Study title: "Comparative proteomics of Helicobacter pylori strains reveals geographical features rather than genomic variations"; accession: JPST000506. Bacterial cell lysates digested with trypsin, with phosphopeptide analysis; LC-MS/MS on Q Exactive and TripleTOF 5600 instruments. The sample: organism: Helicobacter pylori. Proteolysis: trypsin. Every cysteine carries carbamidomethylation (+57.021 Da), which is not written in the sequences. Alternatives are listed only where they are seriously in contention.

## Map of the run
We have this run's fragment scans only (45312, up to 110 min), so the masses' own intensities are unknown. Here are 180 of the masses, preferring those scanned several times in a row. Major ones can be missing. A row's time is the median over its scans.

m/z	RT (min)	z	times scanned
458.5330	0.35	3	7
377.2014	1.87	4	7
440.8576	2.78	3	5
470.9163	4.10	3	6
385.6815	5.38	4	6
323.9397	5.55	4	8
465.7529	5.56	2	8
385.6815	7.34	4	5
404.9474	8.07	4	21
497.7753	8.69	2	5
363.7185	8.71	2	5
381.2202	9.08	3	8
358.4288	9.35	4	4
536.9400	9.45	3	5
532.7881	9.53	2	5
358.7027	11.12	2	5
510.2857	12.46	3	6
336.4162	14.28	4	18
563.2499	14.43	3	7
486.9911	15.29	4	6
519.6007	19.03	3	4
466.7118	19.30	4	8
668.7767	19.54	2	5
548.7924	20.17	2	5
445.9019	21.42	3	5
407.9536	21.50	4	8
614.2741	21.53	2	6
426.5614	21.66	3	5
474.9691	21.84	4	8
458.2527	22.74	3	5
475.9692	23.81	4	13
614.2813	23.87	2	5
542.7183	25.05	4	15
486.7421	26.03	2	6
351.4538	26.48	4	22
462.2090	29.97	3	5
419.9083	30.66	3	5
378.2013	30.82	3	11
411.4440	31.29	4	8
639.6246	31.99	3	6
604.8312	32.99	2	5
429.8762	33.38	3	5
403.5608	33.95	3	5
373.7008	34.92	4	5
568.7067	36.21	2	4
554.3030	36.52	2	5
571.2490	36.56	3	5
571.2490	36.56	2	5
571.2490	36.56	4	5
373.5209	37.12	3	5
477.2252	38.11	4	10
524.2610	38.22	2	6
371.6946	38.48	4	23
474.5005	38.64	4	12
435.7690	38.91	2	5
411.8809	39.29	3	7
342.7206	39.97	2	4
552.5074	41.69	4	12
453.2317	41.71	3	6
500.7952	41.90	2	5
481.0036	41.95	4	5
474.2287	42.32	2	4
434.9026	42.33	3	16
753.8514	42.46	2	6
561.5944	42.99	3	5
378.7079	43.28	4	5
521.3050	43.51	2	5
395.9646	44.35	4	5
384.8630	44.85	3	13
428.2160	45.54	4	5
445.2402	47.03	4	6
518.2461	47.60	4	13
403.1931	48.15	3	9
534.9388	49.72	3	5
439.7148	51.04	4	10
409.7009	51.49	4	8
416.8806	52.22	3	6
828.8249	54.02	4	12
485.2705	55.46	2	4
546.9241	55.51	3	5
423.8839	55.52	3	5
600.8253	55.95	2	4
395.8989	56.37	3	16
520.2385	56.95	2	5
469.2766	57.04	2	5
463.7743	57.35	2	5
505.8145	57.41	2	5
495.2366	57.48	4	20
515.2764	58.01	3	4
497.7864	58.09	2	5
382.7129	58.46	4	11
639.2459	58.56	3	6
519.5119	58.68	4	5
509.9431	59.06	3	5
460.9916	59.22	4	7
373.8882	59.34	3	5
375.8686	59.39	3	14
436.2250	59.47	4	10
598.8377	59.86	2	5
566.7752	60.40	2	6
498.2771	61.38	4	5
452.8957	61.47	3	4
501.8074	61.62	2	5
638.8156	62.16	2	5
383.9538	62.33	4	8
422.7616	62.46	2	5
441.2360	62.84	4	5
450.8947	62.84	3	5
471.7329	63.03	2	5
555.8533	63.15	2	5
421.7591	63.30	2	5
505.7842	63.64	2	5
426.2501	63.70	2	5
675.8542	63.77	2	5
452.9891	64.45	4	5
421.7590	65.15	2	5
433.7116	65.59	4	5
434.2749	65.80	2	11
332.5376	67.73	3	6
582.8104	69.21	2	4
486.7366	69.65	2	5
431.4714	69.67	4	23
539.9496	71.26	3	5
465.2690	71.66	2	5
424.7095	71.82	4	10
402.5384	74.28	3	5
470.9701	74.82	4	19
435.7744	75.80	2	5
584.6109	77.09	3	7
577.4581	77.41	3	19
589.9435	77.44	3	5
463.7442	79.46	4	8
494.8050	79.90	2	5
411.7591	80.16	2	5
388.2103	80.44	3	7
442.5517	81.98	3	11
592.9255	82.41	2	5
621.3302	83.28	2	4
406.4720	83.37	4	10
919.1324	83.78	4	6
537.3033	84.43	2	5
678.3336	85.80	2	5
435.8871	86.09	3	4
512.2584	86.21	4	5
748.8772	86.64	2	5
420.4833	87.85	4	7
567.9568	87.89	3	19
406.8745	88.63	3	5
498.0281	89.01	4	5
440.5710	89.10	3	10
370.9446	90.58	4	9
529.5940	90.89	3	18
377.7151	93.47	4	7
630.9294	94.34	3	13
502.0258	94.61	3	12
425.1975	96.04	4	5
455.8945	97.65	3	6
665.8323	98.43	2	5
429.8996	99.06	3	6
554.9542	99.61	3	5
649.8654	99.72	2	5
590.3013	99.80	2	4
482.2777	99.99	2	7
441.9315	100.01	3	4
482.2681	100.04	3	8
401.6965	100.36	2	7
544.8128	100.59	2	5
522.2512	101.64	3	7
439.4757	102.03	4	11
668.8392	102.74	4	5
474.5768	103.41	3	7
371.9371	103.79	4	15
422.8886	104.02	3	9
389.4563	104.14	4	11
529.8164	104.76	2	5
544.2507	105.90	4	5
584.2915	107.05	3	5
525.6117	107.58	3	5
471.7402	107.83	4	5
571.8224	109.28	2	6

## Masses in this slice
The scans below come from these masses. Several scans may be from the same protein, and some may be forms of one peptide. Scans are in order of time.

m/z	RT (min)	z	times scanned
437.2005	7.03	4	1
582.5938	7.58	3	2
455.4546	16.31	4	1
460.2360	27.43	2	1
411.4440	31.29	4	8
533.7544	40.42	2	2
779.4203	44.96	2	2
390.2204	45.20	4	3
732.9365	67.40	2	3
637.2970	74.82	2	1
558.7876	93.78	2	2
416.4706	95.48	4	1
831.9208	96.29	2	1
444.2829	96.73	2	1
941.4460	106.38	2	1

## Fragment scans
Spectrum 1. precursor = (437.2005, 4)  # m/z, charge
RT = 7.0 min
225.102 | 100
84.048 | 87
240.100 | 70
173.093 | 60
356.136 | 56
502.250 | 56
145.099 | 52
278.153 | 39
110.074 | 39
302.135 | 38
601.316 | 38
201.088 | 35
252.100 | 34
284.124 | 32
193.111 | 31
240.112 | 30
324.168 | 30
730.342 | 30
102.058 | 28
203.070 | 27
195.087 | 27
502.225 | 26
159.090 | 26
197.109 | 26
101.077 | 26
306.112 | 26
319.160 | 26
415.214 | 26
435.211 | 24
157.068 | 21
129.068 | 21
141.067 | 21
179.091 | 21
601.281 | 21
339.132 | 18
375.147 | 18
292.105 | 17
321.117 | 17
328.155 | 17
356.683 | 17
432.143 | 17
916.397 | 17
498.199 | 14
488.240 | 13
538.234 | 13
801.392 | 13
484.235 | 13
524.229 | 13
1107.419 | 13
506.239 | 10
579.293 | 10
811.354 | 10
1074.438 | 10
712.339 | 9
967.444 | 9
Labelled peaks: 278.153 (y2); 415.214 (y3); 502.250 (y4); 601.316 (y5); 730.342 (y6); 801.392 (y7); 502.225 (y9(2+)); 173.093 (b2); 302.135 (b3); 484.235 (y4-H2O); 712.339 (y6-H2O); 356.683 (y6-H2O(2+)); 284.124 (b3-H2O); 145.099 (a2); 324.168 (internal VSH); 356.136 (internal SHM); 110.074 (H immonium)
Assignment: TAEQQNASDAEVSHMK
Probability: 0.99
From: DUF465 domain-containing protein (AA973_05620, A0A024C2Q9)

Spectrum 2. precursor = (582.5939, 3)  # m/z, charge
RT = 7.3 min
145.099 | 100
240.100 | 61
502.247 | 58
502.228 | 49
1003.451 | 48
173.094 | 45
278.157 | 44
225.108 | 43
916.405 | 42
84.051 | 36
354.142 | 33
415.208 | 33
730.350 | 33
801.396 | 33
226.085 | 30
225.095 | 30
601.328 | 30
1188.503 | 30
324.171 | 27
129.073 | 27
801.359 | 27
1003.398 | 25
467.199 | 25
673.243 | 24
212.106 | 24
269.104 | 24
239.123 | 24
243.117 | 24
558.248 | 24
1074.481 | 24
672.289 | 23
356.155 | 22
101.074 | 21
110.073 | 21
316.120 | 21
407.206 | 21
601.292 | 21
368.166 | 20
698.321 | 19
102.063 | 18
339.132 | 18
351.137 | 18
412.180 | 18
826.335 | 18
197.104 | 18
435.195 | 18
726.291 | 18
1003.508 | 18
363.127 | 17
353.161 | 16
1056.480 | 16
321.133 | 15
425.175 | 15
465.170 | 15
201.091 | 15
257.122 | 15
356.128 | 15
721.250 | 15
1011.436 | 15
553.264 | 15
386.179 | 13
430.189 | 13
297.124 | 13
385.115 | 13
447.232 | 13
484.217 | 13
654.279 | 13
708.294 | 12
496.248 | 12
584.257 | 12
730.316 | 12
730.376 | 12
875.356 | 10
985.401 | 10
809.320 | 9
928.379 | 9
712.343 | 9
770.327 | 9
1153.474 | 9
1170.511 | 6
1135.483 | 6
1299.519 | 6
The same neutral mass as scan 1, at another charge and at about the same time. Recurring here: that scan's b2, y2, y3, y4, y6, y7 and y9(2+).
Labelled peaks: 278.157 (y2); 415.208 (y3); 502.247 (y4); 730.350 (y6); 801.396 (y7); 916.405 (y8); 1003.451 (y9); 502.228 (y9(2+)); 1074.481 (y10); 1188.503 (y11); 173.094 (b2); 430.189 (b4); 558.248 (b5); 672.289 (b6); 712.343 (y6-H2O); 1056.480 (y10-H2O); 1170.511 (y11-H2O); 412.180 (b4-H2O); 654.279 (b6-H2O); 726.291 (b7-NH3); 928.379 (b9-NH3); 145.099 (a2); 110.073 (H immonium)
Assignment: TAEQQNASDAEVSHMK
Probability: 0.99
From: DUF465 domain-containing protein (AA973_05620, A0A024C2Q9)

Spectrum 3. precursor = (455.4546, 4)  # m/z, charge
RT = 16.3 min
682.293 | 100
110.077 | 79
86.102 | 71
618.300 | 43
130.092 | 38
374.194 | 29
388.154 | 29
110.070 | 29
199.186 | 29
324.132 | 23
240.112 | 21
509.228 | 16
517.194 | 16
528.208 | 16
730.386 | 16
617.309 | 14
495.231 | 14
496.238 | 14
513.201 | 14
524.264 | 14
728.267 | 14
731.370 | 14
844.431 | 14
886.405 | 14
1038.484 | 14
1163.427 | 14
Labelled peaks: none made
Assignment: unknown

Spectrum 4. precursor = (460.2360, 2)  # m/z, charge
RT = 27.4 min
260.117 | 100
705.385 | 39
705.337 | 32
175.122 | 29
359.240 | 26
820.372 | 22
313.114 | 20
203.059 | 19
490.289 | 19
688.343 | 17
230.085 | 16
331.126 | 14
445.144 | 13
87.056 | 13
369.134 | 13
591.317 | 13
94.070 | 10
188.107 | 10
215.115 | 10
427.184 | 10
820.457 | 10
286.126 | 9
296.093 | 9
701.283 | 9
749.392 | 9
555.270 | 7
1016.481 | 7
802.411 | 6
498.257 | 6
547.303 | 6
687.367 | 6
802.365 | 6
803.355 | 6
Labelled peaks: 175.122 (y1); 359.240 (y3); 490.289 (y4); 705.385 (y6); 687.367 (y6-H2O); 688.343 (y6-NH3); 802.411 (y7-H2O); 87.056 (N immonium)
Assignment: VDNTMALR
Probability: 0.99
From: Orotate phosphoribosyltransferase (pyrE, A0A1A9HBE0)

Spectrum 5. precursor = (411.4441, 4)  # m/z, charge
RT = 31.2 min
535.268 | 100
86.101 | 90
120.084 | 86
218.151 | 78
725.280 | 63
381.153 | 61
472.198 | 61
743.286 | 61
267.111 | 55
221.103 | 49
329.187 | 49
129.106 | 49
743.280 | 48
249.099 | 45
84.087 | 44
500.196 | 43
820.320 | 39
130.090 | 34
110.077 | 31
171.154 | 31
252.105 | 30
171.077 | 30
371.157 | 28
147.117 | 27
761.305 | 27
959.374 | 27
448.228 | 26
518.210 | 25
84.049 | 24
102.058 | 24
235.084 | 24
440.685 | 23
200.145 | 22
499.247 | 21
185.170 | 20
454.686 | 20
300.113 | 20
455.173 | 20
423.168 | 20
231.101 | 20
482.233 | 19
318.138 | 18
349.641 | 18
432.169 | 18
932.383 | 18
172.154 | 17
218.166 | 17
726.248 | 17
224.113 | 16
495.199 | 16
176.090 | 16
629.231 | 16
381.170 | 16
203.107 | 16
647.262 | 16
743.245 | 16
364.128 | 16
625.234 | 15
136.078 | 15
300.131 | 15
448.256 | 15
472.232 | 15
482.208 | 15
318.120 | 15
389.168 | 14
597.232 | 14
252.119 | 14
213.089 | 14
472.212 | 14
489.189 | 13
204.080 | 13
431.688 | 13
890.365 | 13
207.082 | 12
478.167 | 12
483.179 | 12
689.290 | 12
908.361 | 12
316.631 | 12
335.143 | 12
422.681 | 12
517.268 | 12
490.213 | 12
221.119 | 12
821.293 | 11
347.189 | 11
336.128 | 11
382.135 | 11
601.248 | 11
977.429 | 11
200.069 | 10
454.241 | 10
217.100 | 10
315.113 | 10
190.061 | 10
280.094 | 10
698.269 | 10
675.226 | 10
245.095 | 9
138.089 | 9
Labelled peaks: 218.151 (y2); 347.189 (y3); 535.268 (y5); 267.111 (b2); 381.153 (b3); 518.210 (b4); 647.262 (b5); 761.305 (b6); 908.361 (b7); 454.686 (b7(2+)); 329.187 (y3-H2O); 517.268 (y5-H2O); 249.099 (b2-H2O); 364.128 (b3-NH3); 500.196 (b4-H2O); 629.231 (b5-H2O); 743.286 (b6-H2O); 890.365 (b7-H2O); 489.189 (b8-H2O(2+)); 490.213 (a4); 389.168 (internal HNH); 120.084 (F immonium)
Assignment: EHNHENFSISTEAK
Probability: 0.99
From: Biopolymer transport protein ExbD (exbD, A0A1Q2QV09)

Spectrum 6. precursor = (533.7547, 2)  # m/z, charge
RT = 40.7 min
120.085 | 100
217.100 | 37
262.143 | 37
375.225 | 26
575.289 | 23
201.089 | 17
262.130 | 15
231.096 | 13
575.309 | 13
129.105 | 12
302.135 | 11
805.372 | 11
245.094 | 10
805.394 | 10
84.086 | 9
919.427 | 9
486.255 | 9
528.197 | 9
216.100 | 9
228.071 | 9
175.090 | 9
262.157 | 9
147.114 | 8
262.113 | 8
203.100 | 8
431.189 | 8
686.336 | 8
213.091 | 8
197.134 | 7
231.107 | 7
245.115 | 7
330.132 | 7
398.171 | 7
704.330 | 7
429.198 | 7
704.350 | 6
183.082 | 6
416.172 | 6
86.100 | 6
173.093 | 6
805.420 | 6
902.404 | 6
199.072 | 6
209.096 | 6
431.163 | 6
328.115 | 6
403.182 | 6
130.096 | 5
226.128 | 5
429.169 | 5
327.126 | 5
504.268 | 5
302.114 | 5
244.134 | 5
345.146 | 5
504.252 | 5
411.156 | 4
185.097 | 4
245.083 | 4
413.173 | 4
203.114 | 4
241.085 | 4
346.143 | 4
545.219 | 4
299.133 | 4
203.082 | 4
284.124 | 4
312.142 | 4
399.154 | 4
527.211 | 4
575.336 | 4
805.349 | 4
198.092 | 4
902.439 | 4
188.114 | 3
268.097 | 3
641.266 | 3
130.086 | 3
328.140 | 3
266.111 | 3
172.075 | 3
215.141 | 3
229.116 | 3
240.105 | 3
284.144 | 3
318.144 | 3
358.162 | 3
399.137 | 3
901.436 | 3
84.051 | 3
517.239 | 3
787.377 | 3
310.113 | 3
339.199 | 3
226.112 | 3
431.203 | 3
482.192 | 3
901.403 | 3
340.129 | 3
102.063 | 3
Labelled peaks: 147.114 (y1); 262.143 (y2); 375.225 (y3); 504.268 (y4); 575.309 (y5); 704.350 (y6); 805.394 (y7); 919.427 (y8); 805.372 (b7); 130.086 (y1-NH3); 244.134 (y2-H2O); 245.115 (y2-NH3); 486.255 (y4-H2O); 686.336 (y6-H2O); 901.436 (y8-H2O); 245.094 (b2-NH3); 346.143 (b3-NH3); 787.377 (b7-H2O); 902.404 (b8-H2O); 284.124 (internal TEA-H2O); 302.135 (internal TEA); 330.132 (internal EAE); 358.162 (internal EID); 429.198 (internal AEID); 902.439 (y8-H2O+i)
Assignment: FNTEAEIDK
Probability: 0.99
From: Cysteine desulfurase IscS (iscS, Q9ZML2)

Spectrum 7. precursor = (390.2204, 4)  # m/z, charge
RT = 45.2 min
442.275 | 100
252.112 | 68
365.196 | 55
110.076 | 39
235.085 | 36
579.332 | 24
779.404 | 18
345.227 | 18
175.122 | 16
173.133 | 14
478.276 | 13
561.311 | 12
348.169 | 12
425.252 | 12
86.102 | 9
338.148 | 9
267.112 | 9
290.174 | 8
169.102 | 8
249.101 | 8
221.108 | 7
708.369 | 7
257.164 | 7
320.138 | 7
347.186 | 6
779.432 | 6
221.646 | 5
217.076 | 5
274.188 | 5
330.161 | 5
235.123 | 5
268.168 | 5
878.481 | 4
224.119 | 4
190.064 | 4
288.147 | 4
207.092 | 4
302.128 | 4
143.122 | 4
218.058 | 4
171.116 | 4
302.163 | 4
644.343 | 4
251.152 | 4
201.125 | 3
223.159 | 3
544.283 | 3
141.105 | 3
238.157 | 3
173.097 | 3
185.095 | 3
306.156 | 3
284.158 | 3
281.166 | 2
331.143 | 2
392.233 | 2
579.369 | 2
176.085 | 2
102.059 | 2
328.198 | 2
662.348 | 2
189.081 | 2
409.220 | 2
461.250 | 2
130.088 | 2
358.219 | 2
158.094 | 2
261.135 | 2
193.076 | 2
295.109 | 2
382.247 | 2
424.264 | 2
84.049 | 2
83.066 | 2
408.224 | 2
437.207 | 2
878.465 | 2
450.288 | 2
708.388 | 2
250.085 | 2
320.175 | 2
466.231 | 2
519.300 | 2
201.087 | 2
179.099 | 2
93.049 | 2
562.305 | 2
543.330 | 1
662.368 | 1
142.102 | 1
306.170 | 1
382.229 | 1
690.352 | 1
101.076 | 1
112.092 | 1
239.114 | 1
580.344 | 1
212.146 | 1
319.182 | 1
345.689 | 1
Labelled peaks: 175.122 (y1); 274.188 (y2); 345.227 (y3); 442.275 (y4); 221.646 (y4(2+)); 290.174 (y5(2+)); 708.388 (y6); 779.404 (y7); 878.481 (y8); 252.112 (b2); 365.196 (b3); 478.276 (b4); 579.332 (b5); 779.432 (b7); 158.094 (y1-NH3); 257.164 (y2-NH3); 328.198 (y3-NH3); 425.252 (y4-NH3); 345.689 (y6-H2O(2+)); 235.085 (b2-NH3); 347.186 (b3-H2O); 348.169 (b3-NH3); 461.250 (b4-NH3); 561.311 (b5-H2O); 562.305 (b5-NH3); 281.166 (b5-H2O(2+)); 662.368 (b6-H2O); 224.119 (a2); 450.288 (a4); 201.087 (internal AE); 201.125 (internal TV); 223.159 (internal HI-CO); 239.114 (internal EH-CO); 249.101 (internal EH-H2O); 251.152 (internal HI); 267.112 (internal EH); 268.168 (internal PAV); 306.156 (internal HPA); 320.138 (internal AEH-H2O); 338.148 (internal AEH)
Assignment: NHIITTVAEHPAVR
Probability: 0.99
From: Cysteine desulfurase IscS (iscS, Q9ZML2)

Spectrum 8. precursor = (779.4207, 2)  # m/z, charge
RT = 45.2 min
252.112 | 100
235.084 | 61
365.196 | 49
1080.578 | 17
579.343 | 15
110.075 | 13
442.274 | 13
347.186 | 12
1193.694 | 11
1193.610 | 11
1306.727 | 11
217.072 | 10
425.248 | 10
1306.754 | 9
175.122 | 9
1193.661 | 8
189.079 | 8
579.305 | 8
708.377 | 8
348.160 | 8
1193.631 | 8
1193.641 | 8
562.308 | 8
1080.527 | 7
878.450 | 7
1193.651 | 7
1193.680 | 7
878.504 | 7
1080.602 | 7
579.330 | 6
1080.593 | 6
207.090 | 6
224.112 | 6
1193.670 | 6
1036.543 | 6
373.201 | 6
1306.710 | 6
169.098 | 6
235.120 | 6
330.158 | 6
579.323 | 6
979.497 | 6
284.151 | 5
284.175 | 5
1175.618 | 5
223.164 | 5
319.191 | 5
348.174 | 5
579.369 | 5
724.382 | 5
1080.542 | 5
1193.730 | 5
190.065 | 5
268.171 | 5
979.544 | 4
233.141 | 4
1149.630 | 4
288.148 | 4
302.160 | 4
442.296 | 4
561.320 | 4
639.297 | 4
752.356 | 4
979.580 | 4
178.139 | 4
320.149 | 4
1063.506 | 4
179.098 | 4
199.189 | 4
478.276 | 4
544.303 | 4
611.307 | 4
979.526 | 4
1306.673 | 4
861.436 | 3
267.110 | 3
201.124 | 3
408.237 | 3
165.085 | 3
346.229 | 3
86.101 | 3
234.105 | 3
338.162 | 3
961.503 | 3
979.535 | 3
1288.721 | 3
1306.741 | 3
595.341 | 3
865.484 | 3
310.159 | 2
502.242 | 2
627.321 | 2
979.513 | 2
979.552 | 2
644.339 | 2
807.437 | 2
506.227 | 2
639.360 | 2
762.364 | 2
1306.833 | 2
Same neutral mass as scan 7, at another charge and at about the same time. Recurring here: that scan's b2, b3, b4, b5, y1, y4 and y6.
Labelled peaks: 175.122 (y1); 442.274 (y4); 579.330 (y5); 708.377 (y6); 979.535 (y9); 1080.578 (y10); 1193.661 (y11); 1306.754 (y12); 252.112 (b2); 365.196 (b3); 478.276 (b4); 579.323 (b5); 979.526 (b9); 425.248 (y4-NH3); 1288.721 (y12-H2O); 235.084 (b2-NH3); 347.186 (b3-H2O); 348.160 (b3-NH3); 561.320 (b5-H2O); 562.308 (b5-NH3); 961.503 (b9-H2O); 224.112 (a2); 169.098 (internal PA); 201.124 (internal TV); 235.120 (internal HP); 267.110 (internal EH)
Assignment: NHIITTVAEHPAVR
Probability: 0.99
From: Cysteine desulfurase IscS (iscS, Q9ZML2)

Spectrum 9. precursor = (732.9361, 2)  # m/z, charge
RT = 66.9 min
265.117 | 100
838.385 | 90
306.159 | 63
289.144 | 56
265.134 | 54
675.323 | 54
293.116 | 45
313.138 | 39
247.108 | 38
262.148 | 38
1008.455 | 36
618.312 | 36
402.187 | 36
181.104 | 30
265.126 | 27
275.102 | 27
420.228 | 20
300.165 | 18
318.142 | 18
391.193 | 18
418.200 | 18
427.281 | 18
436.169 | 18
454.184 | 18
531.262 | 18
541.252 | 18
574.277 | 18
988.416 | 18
Labelled peaks: none made
Assignment: unidentified

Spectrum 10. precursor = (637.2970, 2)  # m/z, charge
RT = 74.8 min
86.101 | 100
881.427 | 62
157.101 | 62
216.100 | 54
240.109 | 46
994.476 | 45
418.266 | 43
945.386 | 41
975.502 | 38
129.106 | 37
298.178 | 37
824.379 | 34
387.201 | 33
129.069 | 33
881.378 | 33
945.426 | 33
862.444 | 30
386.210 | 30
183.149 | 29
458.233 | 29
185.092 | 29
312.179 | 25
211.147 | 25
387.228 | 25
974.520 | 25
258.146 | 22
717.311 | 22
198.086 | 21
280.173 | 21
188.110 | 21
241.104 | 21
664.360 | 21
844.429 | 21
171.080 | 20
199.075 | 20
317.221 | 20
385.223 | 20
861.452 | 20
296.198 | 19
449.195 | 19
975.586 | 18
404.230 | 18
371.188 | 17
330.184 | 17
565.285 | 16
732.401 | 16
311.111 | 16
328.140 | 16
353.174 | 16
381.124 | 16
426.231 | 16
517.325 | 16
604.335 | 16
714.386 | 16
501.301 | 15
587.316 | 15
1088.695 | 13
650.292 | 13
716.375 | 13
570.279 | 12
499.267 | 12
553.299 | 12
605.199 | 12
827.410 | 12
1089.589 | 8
Labelled peaks: 317.221 (y3); 418.266 (y4); 945.426 (y8); 216.100 (b2); 386.210 (b4); 881.427 (y8-CH4SO); 199.075 (b2-NH3)
Assignment: TNIGCYM(+15.99)TGIK
Probability: 0.90
From: Saccharopine dehydrogenase family protein (HG562_07480, A0AAE7PD45)

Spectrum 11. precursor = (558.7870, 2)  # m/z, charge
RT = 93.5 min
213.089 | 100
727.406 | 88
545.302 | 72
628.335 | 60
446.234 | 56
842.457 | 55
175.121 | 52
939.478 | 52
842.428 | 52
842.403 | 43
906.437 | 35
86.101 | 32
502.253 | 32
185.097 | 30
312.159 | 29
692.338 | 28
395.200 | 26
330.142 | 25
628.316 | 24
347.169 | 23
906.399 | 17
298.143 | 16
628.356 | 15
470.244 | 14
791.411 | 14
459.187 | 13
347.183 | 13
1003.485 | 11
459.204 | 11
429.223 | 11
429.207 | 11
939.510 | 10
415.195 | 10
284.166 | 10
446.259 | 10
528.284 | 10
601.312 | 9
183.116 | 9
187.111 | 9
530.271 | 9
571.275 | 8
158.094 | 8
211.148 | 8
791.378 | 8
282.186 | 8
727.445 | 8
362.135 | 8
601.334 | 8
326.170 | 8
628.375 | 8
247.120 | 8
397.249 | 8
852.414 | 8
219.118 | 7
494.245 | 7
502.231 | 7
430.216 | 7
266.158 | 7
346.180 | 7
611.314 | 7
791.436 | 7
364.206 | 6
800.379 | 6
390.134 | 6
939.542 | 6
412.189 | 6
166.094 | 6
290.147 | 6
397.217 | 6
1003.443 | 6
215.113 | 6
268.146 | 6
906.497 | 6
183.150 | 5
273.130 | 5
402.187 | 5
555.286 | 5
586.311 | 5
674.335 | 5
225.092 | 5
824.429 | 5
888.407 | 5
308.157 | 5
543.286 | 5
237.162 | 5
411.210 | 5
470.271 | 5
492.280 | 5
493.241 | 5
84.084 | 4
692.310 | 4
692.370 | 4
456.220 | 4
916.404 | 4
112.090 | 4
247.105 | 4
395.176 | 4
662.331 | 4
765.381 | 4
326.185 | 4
Labelled peaks: 175.121 (y1); 290.147 (y2); 347.169 (y3); 446.234 (y4); 545.302 (y5); 692.338 (y6); 791.411 (y7); 906.437 (y8); 1003.485 (y9); 502.253 (y9(2+)); 211.148 (b2); 326.170 (b3); 158.094 (y1-NH3); 330.142 (y3-NH3); 429.207 (y4-NH3); 528.284 (y5-NH3); 674.335 (y6-H2O); 888.407 (y8-H2O); 493.241 (y9-H2O(2+)); 308.157 (b3-H2O); 183.150 (a2); 312.159 (internal PDV); 346.180 (internal VM(+15.99)V)
Assignment: IPDVM(+15.99)VVGDR
Probability: 0.99
From: Cysteine desulfurase IscS (iscS, Q9ZML2)

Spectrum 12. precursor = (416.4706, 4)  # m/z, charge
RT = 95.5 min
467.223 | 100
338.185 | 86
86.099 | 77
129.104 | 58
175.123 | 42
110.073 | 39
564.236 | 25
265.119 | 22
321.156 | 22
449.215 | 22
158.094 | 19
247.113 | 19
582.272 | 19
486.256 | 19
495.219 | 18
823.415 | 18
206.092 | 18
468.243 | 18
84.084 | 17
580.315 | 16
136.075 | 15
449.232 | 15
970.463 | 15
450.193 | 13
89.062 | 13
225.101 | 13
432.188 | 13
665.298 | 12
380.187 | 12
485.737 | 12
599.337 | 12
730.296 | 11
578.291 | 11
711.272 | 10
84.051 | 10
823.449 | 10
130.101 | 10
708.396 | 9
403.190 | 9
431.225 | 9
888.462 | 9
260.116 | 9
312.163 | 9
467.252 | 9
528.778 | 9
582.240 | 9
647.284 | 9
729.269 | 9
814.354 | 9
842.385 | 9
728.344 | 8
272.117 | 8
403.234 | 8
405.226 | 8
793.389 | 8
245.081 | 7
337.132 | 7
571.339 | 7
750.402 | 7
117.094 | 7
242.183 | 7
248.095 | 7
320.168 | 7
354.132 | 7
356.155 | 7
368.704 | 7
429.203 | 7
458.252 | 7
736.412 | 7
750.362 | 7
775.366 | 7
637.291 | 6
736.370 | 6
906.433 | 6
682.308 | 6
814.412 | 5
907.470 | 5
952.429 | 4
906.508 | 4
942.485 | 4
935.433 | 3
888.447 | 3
Labelled peaks: 338.185 (y2); 467.223 (y3); 580.315 (y4); 242.183 (b2); 486.256 (b4); 599.337 (b5); 736.412 (b6); 368.704 (b6(2+)); 823.415 (b7); 970.463 (b8); 485.737 (b8(2+)); 158.094 (y1-NH3); 321.156 (y2-NH3); 449.215 (y3-H2O); 450.193 (y3-NH3); 468.243 (b4-H2O); 736.370 (b12-NH3(2+)); 495.219 (internal DEIH); 110.073 (H immonium); 136.075 (Y immonium)
Assignment: LKDEIHSM(+15.99)IIEYR
Probability: 0.99
From: DUF465 domain-containing protein (AA973_05620, A0A024C2Q9)

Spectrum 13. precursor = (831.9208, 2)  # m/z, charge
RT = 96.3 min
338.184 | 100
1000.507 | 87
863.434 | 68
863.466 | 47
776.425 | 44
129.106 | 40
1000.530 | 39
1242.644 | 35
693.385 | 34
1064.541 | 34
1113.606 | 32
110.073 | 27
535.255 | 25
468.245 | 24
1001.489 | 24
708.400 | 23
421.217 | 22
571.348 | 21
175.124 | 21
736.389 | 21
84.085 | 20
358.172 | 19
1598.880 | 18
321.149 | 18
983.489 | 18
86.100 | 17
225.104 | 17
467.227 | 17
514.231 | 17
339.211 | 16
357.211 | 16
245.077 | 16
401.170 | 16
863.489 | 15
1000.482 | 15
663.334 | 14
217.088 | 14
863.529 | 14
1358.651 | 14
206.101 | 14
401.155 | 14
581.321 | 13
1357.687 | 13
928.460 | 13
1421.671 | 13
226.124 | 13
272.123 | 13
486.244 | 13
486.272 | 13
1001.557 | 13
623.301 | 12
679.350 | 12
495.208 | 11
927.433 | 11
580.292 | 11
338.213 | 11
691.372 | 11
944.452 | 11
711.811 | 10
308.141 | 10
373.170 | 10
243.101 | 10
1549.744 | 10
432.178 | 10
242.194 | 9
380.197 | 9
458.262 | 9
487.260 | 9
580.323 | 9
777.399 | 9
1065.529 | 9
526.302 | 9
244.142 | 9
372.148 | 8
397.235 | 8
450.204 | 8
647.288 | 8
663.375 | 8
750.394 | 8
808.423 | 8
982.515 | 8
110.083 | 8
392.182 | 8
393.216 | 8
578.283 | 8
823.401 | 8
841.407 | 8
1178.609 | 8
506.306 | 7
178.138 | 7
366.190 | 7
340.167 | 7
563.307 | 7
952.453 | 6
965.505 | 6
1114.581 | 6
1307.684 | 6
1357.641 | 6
The same neutral mass as scan 12, at another charge. Shared peaks include scan 12's b4, y2 and y3.
Labelled peaks: 338.184 (y2); 467.227 (y3); 693.385 (y5); 1421.671 (y11); 1549.744 (y12); 357.211 (b3); 486.244 (b4); 736.389 (b6); 663.334 (b11(2+)); 321.149 (y2-NH3); 450.204 (y3-NH3); 776.425 (y6-CH4SO); 1000.507 (y8-CH4SO); 580.292 (y9-H2O(2+)); 1242.644 (y10-CH4SO); 468.245 (b4-H2O); 581.321 (b5-H2O); 952.453 (b8-H2O); 1065.529 (b9-H2O); 1178.609 (b10-H2O); 1307.684 (b11-H2O); 708.400 (a6); 823.401 (precursor-NH3(2+)); 373.170 (internal KDE); 110.073 (H immonium)
Assignment: LKDEIHSM(+15.99)IIEYR
Probability: 0.99
From: DUF465 domain-containing protein (AA973_05620, A0A024C2Q9)

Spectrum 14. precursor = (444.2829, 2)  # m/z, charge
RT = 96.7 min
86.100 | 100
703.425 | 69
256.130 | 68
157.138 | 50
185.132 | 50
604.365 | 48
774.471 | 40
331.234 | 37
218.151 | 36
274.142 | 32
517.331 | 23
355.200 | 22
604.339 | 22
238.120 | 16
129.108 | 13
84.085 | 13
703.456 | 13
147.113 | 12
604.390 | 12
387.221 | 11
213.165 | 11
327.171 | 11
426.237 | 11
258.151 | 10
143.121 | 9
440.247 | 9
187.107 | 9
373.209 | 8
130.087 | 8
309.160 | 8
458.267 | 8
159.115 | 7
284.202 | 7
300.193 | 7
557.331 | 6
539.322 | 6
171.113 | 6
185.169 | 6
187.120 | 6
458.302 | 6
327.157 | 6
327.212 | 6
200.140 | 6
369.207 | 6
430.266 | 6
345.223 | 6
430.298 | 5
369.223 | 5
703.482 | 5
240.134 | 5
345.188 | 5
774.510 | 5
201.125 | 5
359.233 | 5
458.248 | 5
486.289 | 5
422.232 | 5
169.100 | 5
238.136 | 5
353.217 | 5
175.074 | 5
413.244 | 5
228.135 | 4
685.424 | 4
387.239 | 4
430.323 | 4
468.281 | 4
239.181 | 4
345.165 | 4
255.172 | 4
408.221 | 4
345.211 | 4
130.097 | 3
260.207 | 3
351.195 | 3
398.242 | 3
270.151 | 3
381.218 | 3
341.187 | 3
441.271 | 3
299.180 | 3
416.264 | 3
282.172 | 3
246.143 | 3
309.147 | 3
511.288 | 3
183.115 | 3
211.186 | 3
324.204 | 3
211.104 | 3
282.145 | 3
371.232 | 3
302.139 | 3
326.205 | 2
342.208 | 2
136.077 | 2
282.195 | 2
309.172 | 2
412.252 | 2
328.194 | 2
Labelled peaks: 147.113 (y1); 218.151 (y2); 331.234 (y3); 430.298 (y4); 517.331 (y5); 604.365 (y6); 703.425 (y7); 774.471 (y8); 284.202 (b3); 371.232 (b4); 458.267 (b5); 557.331 (b6); 130.087 (y1-NH3); 200.140 (y2-H2O); 201.125 (y2-NH3); 685.424 (y7-H2O); 353.217 (b4-H2O); 440.247 (b5-H2O); 539.322 (b6-H2O); 430.266 (a5); 300.193 (internal SVL); 373.209 (internal VSSV); 387.221 (internal SSVL)
Assignment: LAVSSVLAK
Probability: 0.99
From: ATP synthase epsilon chain (atpC, P56084)

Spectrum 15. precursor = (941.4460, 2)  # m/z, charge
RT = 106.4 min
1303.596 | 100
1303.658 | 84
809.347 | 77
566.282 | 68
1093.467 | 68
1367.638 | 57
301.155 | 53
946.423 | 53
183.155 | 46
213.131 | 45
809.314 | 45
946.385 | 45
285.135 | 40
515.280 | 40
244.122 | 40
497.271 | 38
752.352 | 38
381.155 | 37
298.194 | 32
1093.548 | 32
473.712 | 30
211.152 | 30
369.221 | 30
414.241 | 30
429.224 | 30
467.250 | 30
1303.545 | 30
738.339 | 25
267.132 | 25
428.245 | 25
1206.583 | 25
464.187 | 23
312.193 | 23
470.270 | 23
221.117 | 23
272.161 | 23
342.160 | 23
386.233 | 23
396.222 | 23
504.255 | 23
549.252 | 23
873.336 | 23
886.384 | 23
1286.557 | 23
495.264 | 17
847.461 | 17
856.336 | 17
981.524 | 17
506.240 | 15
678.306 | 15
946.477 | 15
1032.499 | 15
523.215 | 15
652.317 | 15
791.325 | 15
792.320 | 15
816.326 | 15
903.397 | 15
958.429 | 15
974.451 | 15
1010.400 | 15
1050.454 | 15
Labelled peaks: 816.326 (y7); 1367.638 (y12); 301.155 (b4); 414.241 (b5); 515.280 (b6); 429.224 (y4-CH4SO); 566.282 (y5-CH4SO); 752.352 (y7-CH4SO); 856.336 (y8-NH3); 1206.583 (y11-CH4SO); 396.222 (b5-H2O); 497.271 (b6-H2O)
Assignment: SGVGLTPLFHGGEHM(+15.99)NGR
Probability: 0.60
From: Cysteine desulfurase IscS (iscS, Q9ZML2), if the peptide is right

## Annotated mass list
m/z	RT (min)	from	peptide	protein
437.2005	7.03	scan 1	TAEQQNASDAEVSHMK	DUF465 domain-containing protein (A0A024C2Q9)
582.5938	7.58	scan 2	TAEQQNASDAEVSHMK	DUF465 domain-containing protein (A0A024C2Q9)
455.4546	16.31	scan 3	unlabelled	-
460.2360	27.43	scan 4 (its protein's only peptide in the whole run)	VDNTMALR	pyrE (rests on one peptide)
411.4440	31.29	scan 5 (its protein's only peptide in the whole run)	EHNHENFSISTEAK	exbD (rests on one peptide)
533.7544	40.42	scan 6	FNTEAEIDK	iscS
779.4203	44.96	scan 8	NHIITTVAEHPAVR	iscS
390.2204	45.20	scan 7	NHIITTVAEHPAVR	iscS
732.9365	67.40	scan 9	unlabelled	-
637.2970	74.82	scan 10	TNIGCYM(+15.99)TGIK	Saccharopine dehydrogenase family protein (A0AAE7PD45)
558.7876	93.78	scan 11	IPDVM(+15.99)VVGDR	iscS
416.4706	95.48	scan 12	LKDEIHSM(+15.99)IIEYR	DUF465 domain-containing protein (A0A024C2Q9)
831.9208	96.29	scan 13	LKDEIHSM(+15.99)IIEYR	DUF465 domain-containing protein (A0A024C2Q9)
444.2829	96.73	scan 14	LAVSSVLAK	atpC
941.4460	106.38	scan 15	SGVGLTPLFHGGEHM(+15.99)NGR (uncertain)	iscS, if the peptide is right

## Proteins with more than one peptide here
- Scans 1, 2, 12 and 13: 2 peptides of DUF465 domain-containing protein (AA973_05620, A0A024C2Q9). These scans cover residues 35-50 and 56-68 of its 76 residues.
- Scans 6, 7, 8 and 11: 3 peptides of Cysteine desulfurase IscS (iscS, Q9ZML2). These scans cover residues 95-108, 282-291 and 360-368 of its 387 residues. Scan 15 may belong here too.